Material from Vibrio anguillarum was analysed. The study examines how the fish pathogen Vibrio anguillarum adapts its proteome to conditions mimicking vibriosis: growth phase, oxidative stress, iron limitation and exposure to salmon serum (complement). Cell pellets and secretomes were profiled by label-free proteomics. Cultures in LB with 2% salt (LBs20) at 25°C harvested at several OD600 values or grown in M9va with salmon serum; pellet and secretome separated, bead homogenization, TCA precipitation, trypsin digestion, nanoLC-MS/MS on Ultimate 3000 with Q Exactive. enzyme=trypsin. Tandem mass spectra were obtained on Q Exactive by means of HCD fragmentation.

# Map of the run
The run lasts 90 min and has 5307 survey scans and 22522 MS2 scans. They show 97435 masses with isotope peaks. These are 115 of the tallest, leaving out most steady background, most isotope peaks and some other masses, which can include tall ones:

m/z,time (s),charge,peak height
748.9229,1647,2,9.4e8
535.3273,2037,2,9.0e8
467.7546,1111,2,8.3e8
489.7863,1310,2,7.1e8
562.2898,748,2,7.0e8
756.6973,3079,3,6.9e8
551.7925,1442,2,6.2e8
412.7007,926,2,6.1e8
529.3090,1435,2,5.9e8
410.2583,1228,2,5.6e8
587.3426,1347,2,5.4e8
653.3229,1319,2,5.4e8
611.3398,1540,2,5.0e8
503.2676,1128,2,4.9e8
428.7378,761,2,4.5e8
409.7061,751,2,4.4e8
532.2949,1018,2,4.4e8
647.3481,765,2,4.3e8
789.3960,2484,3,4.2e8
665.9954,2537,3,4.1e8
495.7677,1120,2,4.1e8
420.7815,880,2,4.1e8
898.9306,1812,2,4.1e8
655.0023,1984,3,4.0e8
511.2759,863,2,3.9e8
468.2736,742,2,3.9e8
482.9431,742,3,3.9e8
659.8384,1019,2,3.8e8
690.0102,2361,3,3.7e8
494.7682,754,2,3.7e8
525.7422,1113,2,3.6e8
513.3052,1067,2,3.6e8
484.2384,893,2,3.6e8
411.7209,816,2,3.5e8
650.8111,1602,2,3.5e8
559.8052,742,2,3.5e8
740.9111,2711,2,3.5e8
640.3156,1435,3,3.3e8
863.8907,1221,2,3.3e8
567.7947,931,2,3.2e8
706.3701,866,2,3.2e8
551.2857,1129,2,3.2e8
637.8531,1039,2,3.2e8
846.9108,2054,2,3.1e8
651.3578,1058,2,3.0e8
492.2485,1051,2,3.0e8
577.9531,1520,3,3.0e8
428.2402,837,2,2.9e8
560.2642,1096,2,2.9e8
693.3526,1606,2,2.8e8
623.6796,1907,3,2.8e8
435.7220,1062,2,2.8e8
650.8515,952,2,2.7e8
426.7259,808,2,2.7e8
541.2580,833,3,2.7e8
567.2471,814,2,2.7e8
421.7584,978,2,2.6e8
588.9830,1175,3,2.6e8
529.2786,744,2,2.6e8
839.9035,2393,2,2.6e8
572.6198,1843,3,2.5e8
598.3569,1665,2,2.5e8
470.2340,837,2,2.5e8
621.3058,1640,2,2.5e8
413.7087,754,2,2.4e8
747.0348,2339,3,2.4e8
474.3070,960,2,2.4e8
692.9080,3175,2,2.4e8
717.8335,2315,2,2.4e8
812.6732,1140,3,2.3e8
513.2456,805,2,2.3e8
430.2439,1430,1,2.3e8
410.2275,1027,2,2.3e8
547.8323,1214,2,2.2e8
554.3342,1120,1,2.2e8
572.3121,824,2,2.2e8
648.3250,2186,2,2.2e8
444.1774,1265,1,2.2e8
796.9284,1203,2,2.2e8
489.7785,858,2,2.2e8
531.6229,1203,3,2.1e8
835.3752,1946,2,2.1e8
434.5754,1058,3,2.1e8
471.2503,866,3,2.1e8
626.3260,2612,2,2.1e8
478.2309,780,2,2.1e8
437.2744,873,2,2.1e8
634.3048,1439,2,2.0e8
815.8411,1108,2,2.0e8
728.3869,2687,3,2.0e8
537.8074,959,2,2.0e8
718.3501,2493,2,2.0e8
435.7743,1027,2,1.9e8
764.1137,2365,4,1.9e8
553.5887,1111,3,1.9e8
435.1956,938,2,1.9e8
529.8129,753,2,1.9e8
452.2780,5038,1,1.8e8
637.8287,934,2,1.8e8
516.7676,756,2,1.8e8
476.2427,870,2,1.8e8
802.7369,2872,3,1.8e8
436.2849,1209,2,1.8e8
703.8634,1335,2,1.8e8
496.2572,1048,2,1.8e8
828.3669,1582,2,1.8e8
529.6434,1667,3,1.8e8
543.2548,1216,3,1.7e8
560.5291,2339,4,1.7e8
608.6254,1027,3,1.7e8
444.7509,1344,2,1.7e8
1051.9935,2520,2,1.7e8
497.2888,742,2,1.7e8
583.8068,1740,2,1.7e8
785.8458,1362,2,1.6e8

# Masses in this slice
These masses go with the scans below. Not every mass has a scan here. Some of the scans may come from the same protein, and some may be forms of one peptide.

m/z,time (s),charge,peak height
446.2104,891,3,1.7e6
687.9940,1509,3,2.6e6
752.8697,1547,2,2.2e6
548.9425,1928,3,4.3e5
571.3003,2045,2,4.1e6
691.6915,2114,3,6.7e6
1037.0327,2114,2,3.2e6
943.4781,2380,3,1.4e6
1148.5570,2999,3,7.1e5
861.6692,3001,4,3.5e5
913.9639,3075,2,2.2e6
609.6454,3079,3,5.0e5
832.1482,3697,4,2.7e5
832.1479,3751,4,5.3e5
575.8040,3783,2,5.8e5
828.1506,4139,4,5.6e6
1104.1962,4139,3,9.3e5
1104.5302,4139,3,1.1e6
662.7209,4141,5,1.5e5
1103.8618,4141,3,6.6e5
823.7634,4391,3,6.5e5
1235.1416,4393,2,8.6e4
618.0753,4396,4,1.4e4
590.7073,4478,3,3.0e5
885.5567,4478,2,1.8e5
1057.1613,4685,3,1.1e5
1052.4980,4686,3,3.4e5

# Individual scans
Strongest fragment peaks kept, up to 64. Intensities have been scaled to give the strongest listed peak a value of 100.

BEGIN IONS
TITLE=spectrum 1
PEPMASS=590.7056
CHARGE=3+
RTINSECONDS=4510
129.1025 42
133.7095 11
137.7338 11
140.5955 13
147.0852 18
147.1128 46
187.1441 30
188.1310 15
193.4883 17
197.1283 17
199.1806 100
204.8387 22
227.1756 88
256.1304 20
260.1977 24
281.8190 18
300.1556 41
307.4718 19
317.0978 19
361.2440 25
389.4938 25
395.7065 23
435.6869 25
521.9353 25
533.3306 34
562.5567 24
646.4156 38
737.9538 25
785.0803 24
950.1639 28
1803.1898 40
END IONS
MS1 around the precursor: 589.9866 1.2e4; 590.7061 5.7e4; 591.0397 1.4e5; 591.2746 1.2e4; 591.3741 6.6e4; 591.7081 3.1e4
Shortlist:
- LLGELLVATTLLTATLK (good)
From: 33 kDa chaperonin (hslO, A0AAW4BGZ8)
Annotation: a2 (199.1806); b2 (227.1756); y1 (147.1128); y1-H2O (129.1025); int(LGE) (300.1556); y6 (646.4156); y5 (533.3306); y3 (361.2440); y2 (260.1977)

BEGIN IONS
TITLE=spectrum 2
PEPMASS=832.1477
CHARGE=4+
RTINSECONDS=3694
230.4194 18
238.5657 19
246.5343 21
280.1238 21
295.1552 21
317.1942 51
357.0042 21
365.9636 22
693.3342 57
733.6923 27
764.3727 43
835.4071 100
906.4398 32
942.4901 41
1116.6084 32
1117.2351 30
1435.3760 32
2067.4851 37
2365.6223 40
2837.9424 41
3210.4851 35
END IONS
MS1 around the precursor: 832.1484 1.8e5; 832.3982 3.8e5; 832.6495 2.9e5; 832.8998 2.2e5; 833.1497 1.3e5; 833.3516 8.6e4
Shortlist:
- RVEIDESLMEDDKEM[Oxidation]LEDLIAAAFNDAAR (speculative)
- RVEIDESLM[Oxidation]EDDKEMLEDLIAAAFNDAAR (speculative)
The site of the modification is ambiguous.
From: Nucleoid-associated protein DYL72_13040 (DYL72_13040, A0A191W2U4), if the peptide is right
Annotation (best match): y8 (835.4071); y6 (693.3342); y3 (317.1942); y7 (764.3727); b8 (942.4901); y9 (906.4398)

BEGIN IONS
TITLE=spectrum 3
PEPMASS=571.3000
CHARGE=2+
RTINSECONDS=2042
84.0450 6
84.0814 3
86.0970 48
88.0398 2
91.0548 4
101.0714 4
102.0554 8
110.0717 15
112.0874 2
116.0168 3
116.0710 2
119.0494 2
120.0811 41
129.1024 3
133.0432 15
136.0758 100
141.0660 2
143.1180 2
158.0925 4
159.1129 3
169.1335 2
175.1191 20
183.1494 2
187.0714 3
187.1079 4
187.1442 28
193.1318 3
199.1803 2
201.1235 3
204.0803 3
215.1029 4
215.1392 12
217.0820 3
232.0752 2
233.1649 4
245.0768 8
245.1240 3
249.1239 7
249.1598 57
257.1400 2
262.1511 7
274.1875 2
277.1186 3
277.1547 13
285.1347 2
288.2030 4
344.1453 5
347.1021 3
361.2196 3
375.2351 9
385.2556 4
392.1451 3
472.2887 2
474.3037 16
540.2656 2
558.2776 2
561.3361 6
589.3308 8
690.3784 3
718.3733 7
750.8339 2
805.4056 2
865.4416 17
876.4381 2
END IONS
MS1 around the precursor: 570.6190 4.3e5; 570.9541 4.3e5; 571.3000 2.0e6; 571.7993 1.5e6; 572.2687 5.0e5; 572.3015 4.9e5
Shortlist:
- YLFEDLSVR (firm)
From: 33 kDa chaperonin (hslO, A0AAW4BGZ8)
Annotation: imm(Y) (136.0758); a2 (249.1598); imm(L/I) (86.0970); imm(F) (120.0811); y1 (175.1191); y7 (865.4416); y4 (474.3037); b2 (277.1547); int(ED) (245.0768); y5 (589.3308); imm(E) (102.0554); y6 (718.3733); int(FE-CO) (249.1239); imm(E-H2O) (84.0450); y1-NH3 (158.0925); int(SV) (187.1079); int(FE) (277.1186); y3 (361.2196); int(FED) (392.1451); int(SV-CO) (159.1129); int(ED-CO) (217.0820); int(LS) (201.1235); imm(D) (88.0398); y2 (274.1875); imm(R-NH3) (112.0874)

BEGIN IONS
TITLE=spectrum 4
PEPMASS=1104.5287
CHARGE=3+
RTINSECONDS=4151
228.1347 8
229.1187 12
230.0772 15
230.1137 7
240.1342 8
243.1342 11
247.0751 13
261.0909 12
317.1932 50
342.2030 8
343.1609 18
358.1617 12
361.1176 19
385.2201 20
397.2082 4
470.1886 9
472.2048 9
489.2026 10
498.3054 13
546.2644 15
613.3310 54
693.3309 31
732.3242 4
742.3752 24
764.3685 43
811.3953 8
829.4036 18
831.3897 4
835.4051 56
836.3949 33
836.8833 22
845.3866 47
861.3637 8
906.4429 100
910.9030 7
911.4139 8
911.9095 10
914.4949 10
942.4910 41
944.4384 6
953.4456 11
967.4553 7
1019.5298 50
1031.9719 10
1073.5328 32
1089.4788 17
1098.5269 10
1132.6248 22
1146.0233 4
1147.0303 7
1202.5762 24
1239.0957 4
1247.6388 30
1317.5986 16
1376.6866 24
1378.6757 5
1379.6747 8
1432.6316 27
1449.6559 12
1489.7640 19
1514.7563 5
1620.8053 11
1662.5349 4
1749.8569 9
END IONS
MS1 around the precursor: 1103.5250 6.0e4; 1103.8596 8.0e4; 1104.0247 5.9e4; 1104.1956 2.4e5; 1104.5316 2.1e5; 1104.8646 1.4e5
Shortlist:
- RVEIDESLMEDDKEMLEDLIAAAFNDAAR with an M+2 precursor (firm)
From: Nucleoid-associated protein DYL72_13040 (DYL72_13040, A0A191W2U4)
Annotation: y9 (906.4429); y8 (835.4051); b5 (613.3310); y10 (1019.5298); y3 (317.1932); b14^2+ (845.3866); y7 (764.3685); b8 (942.4910); b9 (1073.5328); y6 (693.3309); y12 (1247.6388); b12 (1432.6316); b10 (1202.5762); b6 (742.3752); y13 (1376.6866); y11 (1132.6248); b14-NH3^2+ (836.8833); b3 (385.2201); y14 (1489.7640); b7 (829.4036); b18^2+ (1089.4788); b11 (1317.5986); int(ND) (230.0772); y5 (546.2644); b4 (498.3054); int(ME) (261.0909); int(VE) (229.1187); int(EID) (358.1617); int(EI) (243.1342); y15 (1620.8053); b17^2+ (1031.9719); a8 (914.4949); int(LMED) (489.2026); y16 (1749.8569); b7-H2O (811.3953); int(VEI) (342.2030); b15^2+ (910.9030); b16^2+ (967.4553); b19^2+ (1146.0233)

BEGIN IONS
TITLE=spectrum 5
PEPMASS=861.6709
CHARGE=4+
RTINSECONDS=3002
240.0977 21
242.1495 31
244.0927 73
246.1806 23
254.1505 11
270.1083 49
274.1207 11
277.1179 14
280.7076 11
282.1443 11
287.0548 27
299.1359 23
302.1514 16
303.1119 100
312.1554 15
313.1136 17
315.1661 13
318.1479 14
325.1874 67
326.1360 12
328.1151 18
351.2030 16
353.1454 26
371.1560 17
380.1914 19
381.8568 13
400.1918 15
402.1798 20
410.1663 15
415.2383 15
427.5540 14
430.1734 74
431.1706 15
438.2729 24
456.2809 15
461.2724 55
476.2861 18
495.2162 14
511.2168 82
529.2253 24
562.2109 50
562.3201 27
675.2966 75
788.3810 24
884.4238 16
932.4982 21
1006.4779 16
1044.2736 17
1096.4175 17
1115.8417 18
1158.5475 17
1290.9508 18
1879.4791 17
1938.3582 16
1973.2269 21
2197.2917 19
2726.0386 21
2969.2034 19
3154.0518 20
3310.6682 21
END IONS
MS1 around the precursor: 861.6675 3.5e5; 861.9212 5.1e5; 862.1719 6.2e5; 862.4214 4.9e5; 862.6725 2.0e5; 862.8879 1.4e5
Shortlist:
- AC[Carbamidomethyl]AAGMLLQTIPDGTGTPDDFEHLEQLTNTVK (good)
From: 33 kDa chaperonin (hslO, A0AAW4BGZ8)
Annotation: b3 (303.1119); b7 (675.2966); y4 (461.2724); b6 (562.2109); int(PDG) (270.1083); y5 (562.3201); b8 (788.3810); int(PDGTGT) (529.2253); y2 (246.1806); y8 (932.4982); int(EHL) (380.1914); int(PDD) (328.1151); int(PDGT) (371.1560); int(GML) (302.1514); y15-H2O^2+ (884.4238); b5 (431.1706); int(GMLL) (415.2383); int(LLQT) (456.2809); int(NTV) (315.1661)

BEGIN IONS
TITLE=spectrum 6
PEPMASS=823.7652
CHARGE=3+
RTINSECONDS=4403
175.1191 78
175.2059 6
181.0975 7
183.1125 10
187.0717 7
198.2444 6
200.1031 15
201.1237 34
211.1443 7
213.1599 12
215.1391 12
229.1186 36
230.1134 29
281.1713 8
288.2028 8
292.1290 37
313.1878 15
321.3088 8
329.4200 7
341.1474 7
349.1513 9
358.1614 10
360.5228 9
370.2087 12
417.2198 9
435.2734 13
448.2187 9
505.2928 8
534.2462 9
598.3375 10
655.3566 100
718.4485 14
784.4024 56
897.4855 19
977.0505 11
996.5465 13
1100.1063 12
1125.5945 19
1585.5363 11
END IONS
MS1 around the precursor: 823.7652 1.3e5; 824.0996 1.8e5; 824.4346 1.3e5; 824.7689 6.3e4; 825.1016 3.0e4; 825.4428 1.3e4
Shortlist:
- YQGVVGLEGDNLVEVLEGYFIR (firm)
From: 33 kDa chaperonin (hslO, A0AAW4BGZ8)
Annotation: y5 (655.3566); y1 (175.1191); y6 (784.4024); b2 (292.1290); int(VE) (229.1186); int(VE-CO) (201.1237); y7 (897.4855); y9 (1125.5945); int(GVVG) (313.1878); y8 (996.5465); y3 (435.2734); int(LV) (213.1599); y4 (598.3375); b4 (448.2187); b3 (349.1513); y2 (288.2028); int(EG) (187.0717)

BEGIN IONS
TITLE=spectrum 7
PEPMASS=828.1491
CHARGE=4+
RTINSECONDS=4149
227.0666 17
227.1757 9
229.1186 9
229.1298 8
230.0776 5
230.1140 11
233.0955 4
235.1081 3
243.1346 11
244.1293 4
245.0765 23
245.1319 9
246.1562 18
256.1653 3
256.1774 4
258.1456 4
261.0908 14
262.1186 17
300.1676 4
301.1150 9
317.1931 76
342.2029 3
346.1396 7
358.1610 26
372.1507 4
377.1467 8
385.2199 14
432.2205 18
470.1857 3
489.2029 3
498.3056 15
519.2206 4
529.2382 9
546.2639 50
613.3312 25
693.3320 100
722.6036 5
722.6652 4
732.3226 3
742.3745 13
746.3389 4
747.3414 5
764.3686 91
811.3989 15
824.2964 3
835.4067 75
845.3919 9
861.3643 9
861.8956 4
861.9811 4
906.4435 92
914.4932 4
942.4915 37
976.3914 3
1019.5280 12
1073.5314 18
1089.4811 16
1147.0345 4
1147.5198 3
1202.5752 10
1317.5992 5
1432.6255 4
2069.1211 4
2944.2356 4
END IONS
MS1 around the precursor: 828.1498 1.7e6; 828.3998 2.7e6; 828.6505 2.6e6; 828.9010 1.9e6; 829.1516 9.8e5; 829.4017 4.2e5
Shortlist:
- RVEIDESLMEDDKEMLEDLIAAAFNDAAR (firm)
From: Nucleoid-associated protein DYL72_13040 (DYL72_13040, A0A191W2U4)
Annotation: y6 (693.3320); y9 (906.4435); y7 (764.3686); y3 (317.1931); y8 (835.4067); y5 (546.2639); b8 (942.4915); int(EID) (358.1610); b5 (613.3312); int(DE) (245.0765); y2 (246.1562); b9 (1073.5314); y4 (432.2205); int(DE-H2O) (227.0666); int(FN) (262.1186); b18^2+ (1089.4811); b4 (498.3056); b7-H2O (811.3989); int(ME) (261.0908); b3 (385.2199); b6 (742.3745); y10 (1019.5280); int(EI) (243.1346); b10 (1202.5752); int(LI) (227.1757); int(VE) (229.1186); int(NDA) (301.1150); int(LM) (245.1319); b14^2+ (845.3919); y5-NH3 (529.2382); y2-NH3 (229.1298); int(FND) (377.1467); int(ND) (230.0776); y7-NH3 (747.3414); b11 (1317.5992); int(ME-CO) (233.0955); b12 (1432.6255); int(KE) (258.1456); int(DK) (244.1293); b2 (256.1774); a8 (914.4932); y3-NH3 (300.1676); int(NDAA) (372.1507); int(VEI) (342.2029); int(IAA) (256.1653); int(LMED) (489.2029)

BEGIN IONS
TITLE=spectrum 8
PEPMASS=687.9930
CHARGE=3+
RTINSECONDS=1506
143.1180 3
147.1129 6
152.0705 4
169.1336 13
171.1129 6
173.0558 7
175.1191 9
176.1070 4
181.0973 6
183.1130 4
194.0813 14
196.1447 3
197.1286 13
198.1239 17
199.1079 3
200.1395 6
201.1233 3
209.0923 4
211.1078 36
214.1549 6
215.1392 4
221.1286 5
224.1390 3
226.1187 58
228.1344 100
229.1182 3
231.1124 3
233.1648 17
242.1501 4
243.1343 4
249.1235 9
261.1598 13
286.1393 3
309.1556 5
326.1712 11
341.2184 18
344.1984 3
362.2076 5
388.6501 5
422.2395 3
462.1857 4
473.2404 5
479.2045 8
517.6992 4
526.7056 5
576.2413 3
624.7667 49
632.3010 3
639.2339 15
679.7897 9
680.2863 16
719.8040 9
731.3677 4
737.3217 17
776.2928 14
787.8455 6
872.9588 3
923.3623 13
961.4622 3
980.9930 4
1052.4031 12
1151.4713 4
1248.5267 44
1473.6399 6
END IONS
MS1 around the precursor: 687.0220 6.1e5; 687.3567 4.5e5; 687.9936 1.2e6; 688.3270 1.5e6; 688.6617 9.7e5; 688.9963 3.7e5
Shortlist:
- VQLFTPQPVEFHC[Carbamidomethyl]GC[Carbamidomethyl]SR (firm)
From: 33 kDa chaperonin (hslO, A0AAW4BGZ8)
Annotation: b2 (228.1344); int(PQ) (226.1187); y10^2+ (624.7667); y10 (1248.5267); b2-NH3 (211.1078); b3 (341.2184); int(LF-CO) (233.1648); y12^2+ (737.3217); int(PQ-CO) (198.1239); y11-NH3^2+ (680.2863); y5 (639.2339); y6 (776.2928); int(LF) (261.1598); y7 (923.3623); int(PV-CO) (169.1336); int(PV) (197.1286); y8 (1052.4031); int(PVE) (326.1712); y11-H2O^2+ (679.7897); y1 (175.1191); int(FT) (249.1235); y4 (479.2045); int(TP-CO) (171.1129); int(QL-CO) (214.1549); y13^2+ (787.8455); y12 (1473.6399); int(TP-H2O) (181.0973); a2 (200.1395); int(PVEF) (473.2404); y8^2+ (526.7056); int(FT-CO) (221.1286); y6^2+ (388.6501); int(LFT) (362.2076); int(QL) (242.1501); y8-H2O^2+ (517.6992); y7^2+ (462.1857); y9 (1151.4713); int(VE-CO) (201.1233); int(LFT-H2O) (344.1984); int(PQPV) (422.2395); int(VE) (229.1182); y9^2+ (576.2413); int(FT-H2O) (231.1124); int(TP) (199.1079)

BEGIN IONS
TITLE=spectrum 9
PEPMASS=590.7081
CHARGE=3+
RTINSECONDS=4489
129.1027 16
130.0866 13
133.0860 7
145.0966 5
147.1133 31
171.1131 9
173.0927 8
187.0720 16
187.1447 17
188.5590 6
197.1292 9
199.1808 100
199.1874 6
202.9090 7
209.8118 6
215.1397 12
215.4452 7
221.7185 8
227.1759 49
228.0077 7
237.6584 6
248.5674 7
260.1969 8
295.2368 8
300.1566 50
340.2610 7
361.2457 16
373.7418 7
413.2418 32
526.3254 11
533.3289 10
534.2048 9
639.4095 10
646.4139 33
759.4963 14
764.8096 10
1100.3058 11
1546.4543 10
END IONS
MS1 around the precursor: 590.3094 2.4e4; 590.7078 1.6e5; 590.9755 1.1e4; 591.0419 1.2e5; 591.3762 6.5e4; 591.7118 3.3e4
The same precursor as scan 1 and at about the same time. The peaks in common include scan 1's b2, y1, y2, y3, y5 and y6.
Shortlist:
- LLGELLVATTLLTATLK (firm)
From: 33 kDa chaperonin (hslO, A0AAW4BGZ8)
Annotation: a2 (199.1808); int(LGE) (300.1566); b2 (227.1759); y6 (646.4139); b4 (413.2418); y1 (147.1133); int(TL-CO) (187.1447); y3 (361.2457); int(GE) (187.0720); y1-H2O (129.1027); y7 (759.4963); y1-NH3 (130.0866); int(TL) (215.1397); b5 (526.3254); y5 (533.3289); b6 (639.4095); int(TL-H2O) (197.1292); int(LG) (171.1131); y2 (260.1969); int(AT) (173.0927); int(AT-CO) (145.0966)

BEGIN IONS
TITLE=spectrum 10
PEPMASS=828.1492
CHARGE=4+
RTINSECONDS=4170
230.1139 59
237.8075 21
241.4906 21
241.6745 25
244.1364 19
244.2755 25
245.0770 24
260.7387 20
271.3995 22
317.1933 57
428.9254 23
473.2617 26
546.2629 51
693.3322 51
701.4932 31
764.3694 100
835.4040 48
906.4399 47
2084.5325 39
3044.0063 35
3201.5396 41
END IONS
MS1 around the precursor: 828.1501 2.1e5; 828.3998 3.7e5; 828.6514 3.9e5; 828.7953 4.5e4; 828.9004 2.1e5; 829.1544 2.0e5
Same precursor as scan 7 and at about the same time. The peaks in common include scan 7's y3, y5, y6, y7, y8 and y9.
Shortlist:
- RVEIDESLMEDDKEMLEDLIAAAFNDAAR (tentative)
From: Nucleoid-associated protein DYL72_13040 (DYL72_13040, A0A191W2U4), if the peptide is right
Annotation: y7 (764.3694); y3 (317.1933); y5 (546.2629); y6 (693.3322); y8 (835.4040); y9 (906.4399); int(DE) (245.0770)

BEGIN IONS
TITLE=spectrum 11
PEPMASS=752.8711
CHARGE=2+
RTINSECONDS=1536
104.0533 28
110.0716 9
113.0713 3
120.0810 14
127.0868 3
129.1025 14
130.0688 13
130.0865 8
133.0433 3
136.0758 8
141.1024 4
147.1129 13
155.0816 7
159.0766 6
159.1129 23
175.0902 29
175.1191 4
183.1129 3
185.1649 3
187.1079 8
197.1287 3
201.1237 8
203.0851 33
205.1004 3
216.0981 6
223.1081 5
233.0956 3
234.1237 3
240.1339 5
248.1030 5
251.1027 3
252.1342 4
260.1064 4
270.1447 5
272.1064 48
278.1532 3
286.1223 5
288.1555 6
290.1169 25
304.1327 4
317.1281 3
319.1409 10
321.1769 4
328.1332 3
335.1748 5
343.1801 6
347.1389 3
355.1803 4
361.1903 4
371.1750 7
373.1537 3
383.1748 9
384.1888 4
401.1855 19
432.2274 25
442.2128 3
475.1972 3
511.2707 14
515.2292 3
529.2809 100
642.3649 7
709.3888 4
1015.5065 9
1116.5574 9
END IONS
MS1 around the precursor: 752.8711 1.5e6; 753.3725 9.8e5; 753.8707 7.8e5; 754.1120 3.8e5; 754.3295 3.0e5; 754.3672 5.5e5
Shortlist:
- MASVTGGMQLPPGMK (firm)
From: Nucleoid-associated protein DYL72_13040 (DYL72_13040, A0A191W2U4)
Annotation: y5 (529.2809); b3-H2O (272.1064); b2 (203.0851); a2 (175.0902); imm(M) (104.0533); b3 (290.1169); y4 (432.2274); int(SV-CO) (159.1129); y1-H2O (129.1025); y1 (147.1129); y11 (1116.5574); int(PPGM) (383.1748); y10 (1015.5065); int(SV) (187.1079); y1-NH3 (130.0865); int(VT) (201.1237); b4-H2O (371.1750); y6 (642.3649); int(PG) (155.0816); int(TGG) (216.0981); int(SVT) (288.1555); int(AS) (159.0766); int(SVT-H2O) (270.1447); y3 (335.1748); int(PGM) (286.1223); int(MQ) (260.1064); int(PPG) (252.1342); y2 (278.1532); int(GMQ) (317.1281); int(VT-H2O) (183.1129); int(PG-CO) (127.0868); int(TGGM) (347.1389)

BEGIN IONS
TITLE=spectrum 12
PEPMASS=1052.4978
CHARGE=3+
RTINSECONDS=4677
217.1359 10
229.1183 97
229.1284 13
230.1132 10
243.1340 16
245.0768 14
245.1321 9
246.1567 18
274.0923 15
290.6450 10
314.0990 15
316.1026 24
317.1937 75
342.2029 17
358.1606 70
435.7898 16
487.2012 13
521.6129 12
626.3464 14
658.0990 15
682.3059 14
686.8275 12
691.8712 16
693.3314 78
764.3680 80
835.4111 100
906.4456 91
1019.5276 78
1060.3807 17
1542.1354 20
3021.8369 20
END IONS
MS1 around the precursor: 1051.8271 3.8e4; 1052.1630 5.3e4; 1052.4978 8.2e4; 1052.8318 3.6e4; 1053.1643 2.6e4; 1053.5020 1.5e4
Shortlist:
- VEIDESLMEDDKEMLEDLIAAAFNDAAR with an M+2 precursor (good)
From: Nucleoid-associated protein DYL72_13040 (DYL72_13040, A0A191W2U4)
Annotation: y8 (835.4111); b2 (229.1183); y9 (906.4456); y7 (764.3680); y10 (1019.5276); y6 (693.3314); y3 (317.1937); int(EID) (358.1606); y2 (246.1567); b3 (342.2029); int(EI) (243.1340); int(DE) (245.0768); y2-NH3 (229.1284); int(EIDE) (487.2012); int(LM-CO) (217.1359); int(LM) (245.1321)

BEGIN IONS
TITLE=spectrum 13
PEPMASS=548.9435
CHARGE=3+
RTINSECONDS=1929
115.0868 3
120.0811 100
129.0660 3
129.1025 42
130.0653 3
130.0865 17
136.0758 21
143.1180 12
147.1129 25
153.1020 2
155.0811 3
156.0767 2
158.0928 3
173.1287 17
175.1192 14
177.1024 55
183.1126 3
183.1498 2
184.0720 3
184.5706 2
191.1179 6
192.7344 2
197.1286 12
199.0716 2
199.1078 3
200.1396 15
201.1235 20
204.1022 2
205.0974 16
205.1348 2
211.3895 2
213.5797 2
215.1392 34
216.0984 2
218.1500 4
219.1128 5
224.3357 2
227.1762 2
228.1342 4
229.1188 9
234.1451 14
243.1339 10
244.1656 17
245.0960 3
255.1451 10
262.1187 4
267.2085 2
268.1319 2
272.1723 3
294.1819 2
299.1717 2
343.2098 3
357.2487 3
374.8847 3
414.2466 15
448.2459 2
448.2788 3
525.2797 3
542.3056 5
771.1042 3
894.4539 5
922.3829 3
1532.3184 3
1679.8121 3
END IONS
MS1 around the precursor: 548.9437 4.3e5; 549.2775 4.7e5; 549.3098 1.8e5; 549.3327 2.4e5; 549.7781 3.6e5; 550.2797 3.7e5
Shortlist: unknown

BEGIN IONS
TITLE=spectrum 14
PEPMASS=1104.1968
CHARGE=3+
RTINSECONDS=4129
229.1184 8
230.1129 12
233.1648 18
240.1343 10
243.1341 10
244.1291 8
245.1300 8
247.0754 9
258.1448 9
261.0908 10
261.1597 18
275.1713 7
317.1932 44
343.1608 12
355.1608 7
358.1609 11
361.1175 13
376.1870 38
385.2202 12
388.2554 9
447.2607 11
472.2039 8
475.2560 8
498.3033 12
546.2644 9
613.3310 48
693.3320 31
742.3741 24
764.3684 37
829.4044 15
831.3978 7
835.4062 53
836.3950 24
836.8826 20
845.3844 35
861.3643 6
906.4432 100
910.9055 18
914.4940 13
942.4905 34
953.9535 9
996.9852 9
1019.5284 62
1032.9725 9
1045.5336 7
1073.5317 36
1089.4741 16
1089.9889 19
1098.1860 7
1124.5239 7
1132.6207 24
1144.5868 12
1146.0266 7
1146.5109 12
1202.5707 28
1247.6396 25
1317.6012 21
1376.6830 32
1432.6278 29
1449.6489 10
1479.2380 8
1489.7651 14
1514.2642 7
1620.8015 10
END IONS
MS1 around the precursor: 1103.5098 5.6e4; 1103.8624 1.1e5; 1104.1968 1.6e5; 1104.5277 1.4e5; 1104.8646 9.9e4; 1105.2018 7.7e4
Shortlist:
- RVEIDESLMEDDKEMLEDLIAAAFNDAAR with an M+1 precursor (firm)
From: Nucleoid-associated protein DYL72_13040 (DYL72_13040, A0A191W2U4)
Annotation: y9 (906.4432); y10 (1019.5284); y8 (835.4062); b5 (613.3310); y3 (317.1932); y7 (764.3684); b9 (1073.5317); b14^2+ (845.3844); b8 (942.4905); y13 (1376.6830); y6 (693.3320); b12 (1432.6278); b10 (1202.5707); y12 (1247.6396); y11 (1132.6207); b6 (742.3741); b11 (1317.6012); b15^2+ (910.9055); b18^2+ (1089.4741); b7 (829.4044); y14 (1489.7651); a8 (914.4940); b4 (498.3033); b3 (385.2202); int(EID) (358.1609); y15 (1620.8015); int(KE-H2O) (240.1343); int(ME) (261.0908); int(EI) (243.1341); int(KE) (258.1448); y18^2+ (996.9852); y5 (546.2644); int(LM) (245.1300); int(VE) (229.1184); int(DK) (244.1291); precursor-NH3^3+ (1098.1860); a9 (1045.5336); b19^2+ (1146.0266)

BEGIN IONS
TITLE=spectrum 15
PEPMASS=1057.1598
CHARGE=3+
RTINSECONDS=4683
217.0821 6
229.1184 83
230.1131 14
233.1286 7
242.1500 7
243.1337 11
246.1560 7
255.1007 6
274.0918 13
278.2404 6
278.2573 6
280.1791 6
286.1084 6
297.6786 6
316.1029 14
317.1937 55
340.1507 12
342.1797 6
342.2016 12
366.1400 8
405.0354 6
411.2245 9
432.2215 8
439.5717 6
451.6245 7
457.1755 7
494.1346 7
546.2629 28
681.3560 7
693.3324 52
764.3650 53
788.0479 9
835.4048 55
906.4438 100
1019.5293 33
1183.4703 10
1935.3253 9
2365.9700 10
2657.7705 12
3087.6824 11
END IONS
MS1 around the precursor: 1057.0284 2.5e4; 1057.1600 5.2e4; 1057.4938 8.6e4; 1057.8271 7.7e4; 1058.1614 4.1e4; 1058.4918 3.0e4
Shortlist:
- VEIDESLM[Oxidation]EDDKEMLEDLIAAAFNDAAR (tentative)
- VEIDESLMEDDKEM[Oxidation]LEDLIAAAFNDAAR (tentative)
The site of the modification is ambiguous.
From: Nucleoid-associated protein DYL72_13040 (DYL72_13040, A0A191W2U4)
Annotation (best match): y9 (906.4438); b2 (229.1184); y3 (317.1937); y8 (835.4048); y7 (764.3650); y6 (693.3324); y10 (1019.5293); y5 (546.2629); b3 (342.2016); int(EI) (243.1337); y4 (432.2215); y2 (246.1560); int(ES) (217.0821)

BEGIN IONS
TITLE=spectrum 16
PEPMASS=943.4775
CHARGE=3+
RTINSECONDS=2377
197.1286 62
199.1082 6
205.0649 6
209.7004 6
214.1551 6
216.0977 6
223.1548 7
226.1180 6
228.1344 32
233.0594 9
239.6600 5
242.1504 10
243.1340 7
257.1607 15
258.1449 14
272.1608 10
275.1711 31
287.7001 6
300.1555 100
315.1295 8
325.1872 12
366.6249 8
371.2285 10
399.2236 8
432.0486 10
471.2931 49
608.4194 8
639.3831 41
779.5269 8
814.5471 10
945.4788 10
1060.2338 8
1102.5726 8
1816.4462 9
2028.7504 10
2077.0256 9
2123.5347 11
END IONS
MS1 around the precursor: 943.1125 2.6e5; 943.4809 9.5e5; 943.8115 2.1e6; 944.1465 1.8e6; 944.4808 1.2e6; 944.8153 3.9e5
Shortlist:
- GELVQLDDAYQHILSSQEYPAPVQK (tentative)
From: 33 kDa chaperonin (hslO, A0AAW4BGZ8), if the peptide is right
Annotation: b3 (300.1555); int(PV) (197.1286); y4 (471.2931); y6 (639.3831); int(VQ) (228.1344); y2 (275.1711); y2-H2O (257.1607); y2-NH3 (258.1449); int(PVQ) (325.1872); a3 (272.1608); a4 (371.2285); int(QL) (242.1504); b4 (399.2236); int(EL) (243.1340); int(QL-CO) (214.1551); int(SQ) (216.0977)

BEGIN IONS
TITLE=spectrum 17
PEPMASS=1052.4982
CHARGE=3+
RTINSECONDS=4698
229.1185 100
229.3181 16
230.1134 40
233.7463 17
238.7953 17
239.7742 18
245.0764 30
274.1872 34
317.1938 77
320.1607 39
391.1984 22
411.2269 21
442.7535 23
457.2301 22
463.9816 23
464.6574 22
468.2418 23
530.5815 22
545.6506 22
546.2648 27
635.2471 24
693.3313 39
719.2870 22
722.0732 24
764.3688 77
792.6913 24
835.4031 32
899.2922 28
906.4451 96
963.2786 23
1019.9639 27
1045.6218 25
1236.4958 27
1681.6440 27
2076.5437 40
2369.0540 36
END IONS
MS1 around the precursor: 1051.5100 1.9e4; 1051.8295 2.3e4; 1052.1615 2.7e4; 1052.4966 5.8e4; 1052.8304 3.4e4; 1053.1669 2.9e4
Shortlist:
- VEIDESLMEDDKEMLEDLIAAAFNDAAR with an M+2 precursor (good)
From: Nucleoid-associated protein DYL72_13040 (DYL72_13040, A0A191W2U4)
Annotation: b2 (229.1185); y9 (906.4451); y3 (317.1938); y7 (764.3688); y6 (693.3313); y8 (835.4031); y5 (546.2648); b4 (457.2301)

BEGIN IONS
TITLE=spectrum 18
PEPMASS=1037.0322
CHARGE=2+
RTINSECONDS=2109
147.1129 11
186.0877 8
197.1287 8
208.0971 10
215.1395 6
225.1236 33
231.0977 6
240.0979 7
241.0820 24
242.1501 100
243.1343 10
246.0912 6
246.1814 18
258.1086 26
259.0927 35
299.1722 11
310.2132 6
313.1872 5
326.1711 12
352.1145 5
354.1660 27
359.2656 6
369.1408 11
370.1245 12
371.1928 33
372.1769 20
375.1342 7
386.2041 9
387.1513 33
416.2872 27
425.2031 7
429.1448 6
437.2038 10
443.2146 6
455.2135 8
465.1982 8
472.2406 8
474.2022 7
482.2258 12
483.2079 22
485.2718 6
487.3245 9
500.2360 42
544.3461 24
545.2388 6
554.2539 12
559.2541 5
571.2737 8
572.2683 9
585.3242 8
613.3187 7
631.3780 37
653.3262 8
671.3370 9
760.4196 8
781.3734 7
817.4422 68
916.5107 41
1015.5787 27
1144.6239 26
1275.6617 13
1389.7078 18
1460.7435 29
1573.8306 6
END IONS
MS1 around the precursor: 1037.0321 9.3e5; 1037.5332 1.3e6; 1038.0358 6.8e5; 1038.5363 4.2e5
Shortlist:
- LQEEIANMEVVGESGAGLVK (firm)
From: Nucleoid-associated protein DYL72_13040 (DYL72_13040, A0A191W2U4)
Annotation: b2 (242.1501); y9 (817.4422); b4 (500.2360); y10 (916.5107); y7 (631.3780); int(EE) (259.0927); b3 (371.1928); b2-NH3 (225.1236); int(QEE) (387.1513); y15 (1460.7435); y11 (1015.5787); b3-NH3 (354.1660); y4 (416.2872); y12 (1144.6239); int(QE) (258.1086); int(EE-H2O) (241.0820); y6 (544.3461); b4-NH3 (483.2079); int(EEI) (372.1769); y14 (1389.7078); y2 (246.1814); y13 (1275.6617); b4-H2O (482.2258); int(IAN) (299.1722); y1 (147.1129); int(QEE-H2O) (369.1408); int(EI) (243.1343); y5 (487.3245); a5 (585.3242); a4 (472.2406); int(AN) (186.0877); y8 (760.4196); int(NMEV) (474.2022); b5 (613.3187); int(QE-H2O) (240.0979); int(NME) (375.1342); b7-NH3 (781.3734); int(EI-CO) (215.1395); int(EE-CO) (231.0977); y3 (359.2656); int(NM) (246.0912); y16 (1573.8306); int(EEIA) (443.2146)

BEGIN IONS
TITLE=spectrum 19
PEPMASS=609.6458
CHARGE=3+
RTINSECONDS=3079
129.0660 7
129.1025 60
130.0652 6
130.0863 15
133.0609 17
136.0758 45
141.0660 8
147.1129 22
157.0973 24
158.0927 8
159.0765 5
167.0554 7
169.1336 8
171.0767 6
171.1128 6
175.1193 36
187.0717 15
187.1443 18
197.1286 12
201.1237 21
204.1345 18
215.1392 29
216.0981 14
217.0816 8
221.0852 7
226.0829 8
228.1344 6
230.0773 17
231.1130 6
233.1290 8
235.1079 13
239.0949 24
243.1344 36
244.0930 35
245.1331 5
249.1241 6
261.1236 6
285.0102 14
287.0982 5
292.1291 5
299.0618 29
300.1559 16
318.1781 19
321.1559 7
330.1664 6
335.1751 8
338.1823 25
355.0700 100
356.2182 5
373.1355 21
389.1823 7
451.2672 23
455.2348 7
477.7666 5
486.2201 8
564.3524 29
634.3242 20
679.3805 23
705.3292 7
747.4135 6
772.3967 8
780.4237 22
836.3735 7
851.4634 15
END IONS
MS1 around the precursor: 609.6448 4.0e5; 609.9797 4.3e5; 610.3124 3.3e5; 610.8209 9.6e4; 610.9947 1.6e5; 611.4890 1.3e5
Shortlist:
- NEELFTLEATDLLYR (firm)
From: 33 kDa chaperonin (hslO, A0AAW4BGZ8)
Annotation: imm(Y) (136.0758); y1 (175.1193); b2 (244.0930); y4 (564.3524); y2 (338.1823); y5 (679.3805); y3 (451.2672); y6 (780.4237); b3 (373.1355); y7 (851.4634); a2 (216.0981); y1-NH3 (158.0927); b2-H2O (226.0829); b4 (486.2201); y2-NH3 (321.1559); int(TDL) (330.1664)

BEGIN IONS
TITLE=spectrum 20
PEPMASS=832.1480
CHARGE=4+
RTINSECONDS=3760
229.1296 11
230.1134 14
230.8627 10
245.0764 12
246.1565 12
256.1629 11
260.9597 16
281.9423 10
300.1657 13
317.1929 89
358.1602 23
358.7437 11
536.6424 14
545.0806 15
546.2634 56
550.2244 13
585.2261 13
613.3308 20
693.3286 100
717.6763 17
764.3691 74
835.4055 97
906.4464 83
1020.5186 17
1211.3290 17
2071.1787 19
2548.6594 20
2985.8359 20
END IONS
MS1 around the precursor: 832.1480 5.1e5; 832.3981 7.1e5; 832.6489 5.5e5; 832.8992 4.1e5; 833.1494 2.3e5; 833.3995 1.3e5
Against scan 7, the neutral mass is about 16.00 Da heavier. Recurring here: scan 7's b5, y2, y3, y5, y6, y7, y8 and y9.
Shortlist:
- RVEIDESLM[Oxidation]EDDKEMLEDLIAAAFNDAAR (tentative)
- RVEIDESLMEDDKEM[Oxidation]LEDLIAAAFNDAAR (speculative)
The site of the modification is ambiguous.
From: Nucleoid-associated protein DYL72_13040 (DYL72_13040, A0A191W2U4)
Annotation (best match): y6 (693.3286); y8 (835.4055); y3 (317.1929); y9 (906.4464); y7 (764.3691); y5 (546.2634); int(EID) (358.1602); b5 (613.3308); y3-NH3 (300.1657); int(DE) (245.0764); y2 (246.1565); y2-NH3 (229.1296)

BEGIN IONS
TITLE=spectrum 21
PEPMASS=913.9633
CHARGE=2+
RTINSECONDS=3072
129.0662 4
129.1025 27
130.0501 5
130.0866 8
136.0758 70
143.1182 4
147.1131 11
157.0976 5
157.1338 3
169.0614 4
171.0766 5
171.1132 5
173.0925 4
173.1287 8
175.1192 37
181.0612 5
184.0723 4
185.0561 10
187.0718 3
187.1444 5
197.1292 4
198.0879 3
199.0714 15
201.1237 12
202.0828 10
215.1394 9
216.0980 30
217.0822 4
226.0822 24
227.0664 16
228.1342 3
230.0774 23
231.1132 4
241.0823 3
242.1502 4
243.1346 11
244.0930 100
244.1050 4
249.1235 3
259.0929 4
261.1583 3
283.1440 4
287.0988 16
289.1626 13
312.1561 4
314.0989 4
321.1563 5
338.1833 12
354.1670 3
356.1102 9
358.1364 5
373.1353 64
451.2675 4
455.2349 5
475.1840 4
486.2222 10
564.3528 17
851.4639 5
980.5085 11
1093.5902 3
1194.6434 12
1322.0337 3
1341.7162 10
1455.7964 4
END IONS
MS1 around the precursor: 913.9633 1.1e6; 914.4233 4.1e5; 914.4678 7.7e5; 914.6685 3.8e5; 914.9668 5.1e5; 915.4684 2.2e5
Same neutral mass as scan 19, at another charge and at about the same time. Recurring here: scan 19's b2, b3, b4, y1, y2, y3, y4 and y7.
Shortlist:
- NEELFTLEATDLLYR (firm)
From: 33 kDa chaperonin (hslO, A0AAW4BGZ8)
Annotation: b2 (244.0930); imm(Y) (136.0758); b3 (373.1353); y1 (175.1192); a2 (216.0980); b2-H2O (226.0822); y4 (564.3528); b2-NH3 (227.0664); int(TD-H2O) (199.0714); y2 (338.1833); y10 (1194.6434); int(EL) (243.1346); y8 (980.5085); b4 (486.2222); y11 (1341.7162); b3-NH3 (356.1102); int(TL) (215.1394); int(TL-CO) (187.1444); y7 (851.4639); y2-NH3 (321.1563); int(FT-H2O) (231.1132); y3 (451.2675); int(TL-H2O) (197.1292); int(AT) (173.0925); int(EE) (259.0929); int(TD) (217.0822); int(FT) (249.1235); int(EE-H2O) (241.0823); y9 (1093.5902); int(LF) (261.1583)

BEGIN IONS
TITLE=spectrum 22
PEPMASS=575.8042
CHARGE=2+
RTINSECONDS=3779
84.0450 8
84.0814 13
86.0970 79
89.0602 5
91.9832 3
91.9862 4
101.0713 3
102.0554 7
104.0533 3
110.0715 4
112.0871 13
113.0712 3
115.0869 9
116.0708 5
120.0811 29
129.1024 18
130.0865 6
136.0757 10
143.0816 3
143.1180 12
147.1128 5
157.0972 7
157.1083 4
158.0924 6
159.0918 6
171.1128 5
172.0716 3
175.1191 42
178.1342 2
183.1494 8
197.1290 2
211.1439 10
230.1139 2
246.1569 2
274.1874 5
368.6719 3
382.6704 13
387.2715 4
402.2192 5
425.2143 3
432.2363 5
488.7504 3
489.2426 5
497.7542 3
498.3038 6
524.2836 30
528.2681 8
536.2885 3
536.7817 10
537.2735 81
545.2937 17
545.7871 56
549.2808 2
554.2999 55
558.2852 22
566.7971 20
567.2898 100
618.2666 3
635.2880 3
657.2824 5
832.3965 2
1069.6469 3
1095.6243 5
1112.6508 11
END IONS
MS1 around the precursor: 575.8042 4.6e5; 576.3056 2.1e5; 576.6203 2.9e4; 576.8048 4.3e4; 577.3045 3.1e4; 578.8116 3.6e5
Shortlist: not identified

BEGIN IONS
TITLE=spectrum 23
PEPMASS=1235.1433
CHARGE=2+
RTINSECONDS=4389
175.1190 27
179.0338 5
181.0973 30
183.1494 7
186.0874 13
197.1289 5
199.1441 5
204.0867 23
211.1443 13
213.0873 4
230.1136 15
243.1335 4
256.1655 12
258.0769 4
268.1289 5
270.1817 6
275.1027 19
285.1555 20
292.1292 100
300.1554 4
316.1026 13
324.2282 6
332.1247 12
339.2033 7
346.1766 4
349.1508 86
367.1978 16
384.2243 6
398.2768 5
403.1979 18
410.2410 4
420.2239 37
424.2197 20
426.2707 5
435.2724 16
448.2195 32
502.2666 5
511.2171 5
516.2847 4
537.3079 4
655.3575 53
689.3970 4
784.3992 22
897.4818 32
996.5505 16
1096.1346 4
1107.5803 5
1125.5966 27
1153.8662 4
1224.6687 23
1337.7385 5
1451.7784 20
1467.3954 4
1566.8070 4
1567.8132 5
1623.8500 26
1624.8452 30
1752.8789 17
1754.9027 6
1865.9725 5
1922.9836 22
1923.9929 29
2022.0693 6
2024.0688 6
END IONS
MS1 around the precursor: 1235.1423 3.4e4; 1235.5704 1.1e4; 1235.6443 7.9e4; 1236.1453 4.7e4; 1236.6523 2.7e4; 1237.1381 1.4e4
The same neutral mass as scan 6, in a different charge state and at about the same time. Recurring here: that scan's b4, y1, y3, y5, y6, y7, y8 and y9.
Shortlist:
- YQGVVGLEGDNLVEVLEGYFIR (firm)
From: 33 kDa chaperonin (hslO, A0AAW4BGZ8)
Annotation: b2 (292.1292); b3 (349.1508); y5 (655.3575); a4 (420.2239); b4 (448.2195); y7 (897.4818); y14 iso1 (1624.8452); y17 iso1 (1923.9929); y1 (175.1190); y9 (1125.5966); y14 (1623.8500); y10 (1224.6687); y6 (784.3992); y17 (1922.9836); y12 (1451.7784); int(QGV) (285.1555); b2-NH3 (275.1027); y15 (1752.8789); y8 (996.5505); y3 (435.2724); int(QG) (186.0874); int(GVV) (256.1655); b3-NH3 (332.1247); y18 (2022.0693); int(VGL) (270.1817); int(QGVV) (384.2243); int(VV) (199.1441); y16 (1865.9725); y11 (1337.7385); y13 iso1 (1567.8132); y9-H2O (1107.5803); y13 (1566.8070); int(LE) (243.1335); int(GLE) (300.1554)

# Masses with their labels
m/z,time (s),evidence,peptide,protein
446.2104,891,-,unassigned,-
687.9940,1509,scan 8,VQLFTPQPVEFHC[Carbamidomethyl]GC[Carbamidomethyl]SR,hslO
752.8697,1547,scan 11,MASVTGGMQLPPGMK,Nucleoid-associated protein DYL72_13040 (A0A191W2U4)
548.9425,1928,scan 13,unassigned,-
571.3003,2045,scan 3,YLFEDLSVR,hslO
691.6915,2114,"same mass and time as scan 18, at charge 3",LQEEIANMEVVGESGAGLVK,Nucleoid-associated protein DYL72_13040 (A0A191W2U4)
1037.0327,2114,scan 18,LQEEIANMEVVGESGAGLVK,Nucleoid-associated protein DYL72_13040 (A0A191W2U4)
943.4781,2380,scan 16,GELVQLDDAYQHILSSQEYPAPVQK (uncertain),"hslO, if the peptide is right"
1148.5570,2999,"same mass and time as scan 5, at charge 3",AC[Carbamidomethyl]AAGMLLQTIPDGTGTPDDFEHLEQLTNTVK,hslO
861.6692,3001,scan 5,AC[Carbamidomethyl]AAGMLLQTIPDGTGTPDDFEHLEQLTNTVK,hslO
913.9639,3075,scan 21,NEELFTLEATDLLYR,hslO
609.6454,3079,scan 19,NEELFTLEATDLLYR,hslO
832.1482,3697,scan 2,RVEIDESLMEDDKEM[Oxidation]LEDLIAAAFNDAAR (only a guess),"Nucleoid-associated protein DYL72_13040 (A0A191W2U4), if the peptide is right"
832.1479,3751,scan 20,RVEIDESLM[Oxidation]EDDKEMLEDLIAAAFNDAAR (site uncertain),Nucleoid-associated protein DYL72_13040 (A0A191W2U4)
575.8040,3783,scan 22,unassigned,-
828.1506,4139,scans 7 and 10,RVEIDESLMEDDKEMLEDLIAAAFNDAAR,Nucleoid-associated protein DYL72_13040 (A0A191W2U4)
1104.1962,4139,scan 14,RVEIDESLMEDDKEMLEDLIAAAFNDAAR with an M+1 precursor,Nucleoid-associated protein DYL72_13040 (A0A191W2U4)
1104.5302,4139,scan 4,RVEIDESLMEDDKEMLEDLIAAAFNDAAR with an M+2 precursor,Nucleoid-associated protein DYL72_13040 (A0A191W2U4)
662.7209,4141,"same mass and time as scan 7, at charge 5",RVEIDESLMEDDKEMLEDLIAAAFNDAAR,Nucleoid-associated protein DYL72_13040 (A0A191W2U4)
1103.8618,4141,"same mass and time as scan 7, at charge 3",RVEIDESLMEDDKEMLEDLIAAAFNDAAR,Nucleoid-associated protein DYL72_13040 (A0A191W2U4)
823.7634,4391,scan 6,YQGVVGLEGDNLVEVLEGYFIR,hslO
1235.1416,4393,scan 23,YQGVVGLEGDNLVEVLEGYFIR,hslO
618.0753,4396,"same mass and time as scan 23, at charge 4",YQGVVGLEGDNLVEVLEGYFIR,hslO
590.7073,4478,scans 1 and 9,LLGELLVATTLLTATLK,hslO
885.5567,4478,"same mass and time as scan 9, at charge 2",LLGELLVATTLLTATLK,hslO
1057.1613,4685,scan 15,VEIDESLM[Oxidation]EDDKEMLEDLIAAAFNDAAR (site uncertain),Nucleoid-associated protein DYL72_13040 (A0A191W2U4)
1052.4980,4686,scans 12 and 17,VEIDESLMEDDKEMLEDLIAAAFNDAAR with an M+2 precursor,Nucleoid-associated protein DYL72_13040 (A0A191W2U4)

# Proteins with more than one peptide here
- Scans 1, 3, 5, 6, 8, 9, 19, 21 and 23: 6 peptides of 33 kDa chaperonin (hslO, A0AAW4BGZ8). These scans cover residues 9-17, 43-59, 124-145, 164-210 and 217-233 of its 291 residues. Scan 16 may belong here too.
- Scans 4, 7, 11, 12, 14, 15, 17, 18 and 20: 4 peptides of Nucleoid-associated protein DYL72_13040 (DYL72_13040, A0A191W2U4). These scans cover residues 24-43, 54-82 and 92-106 of its 109 residues. Scans 2 and 10 may belong here too.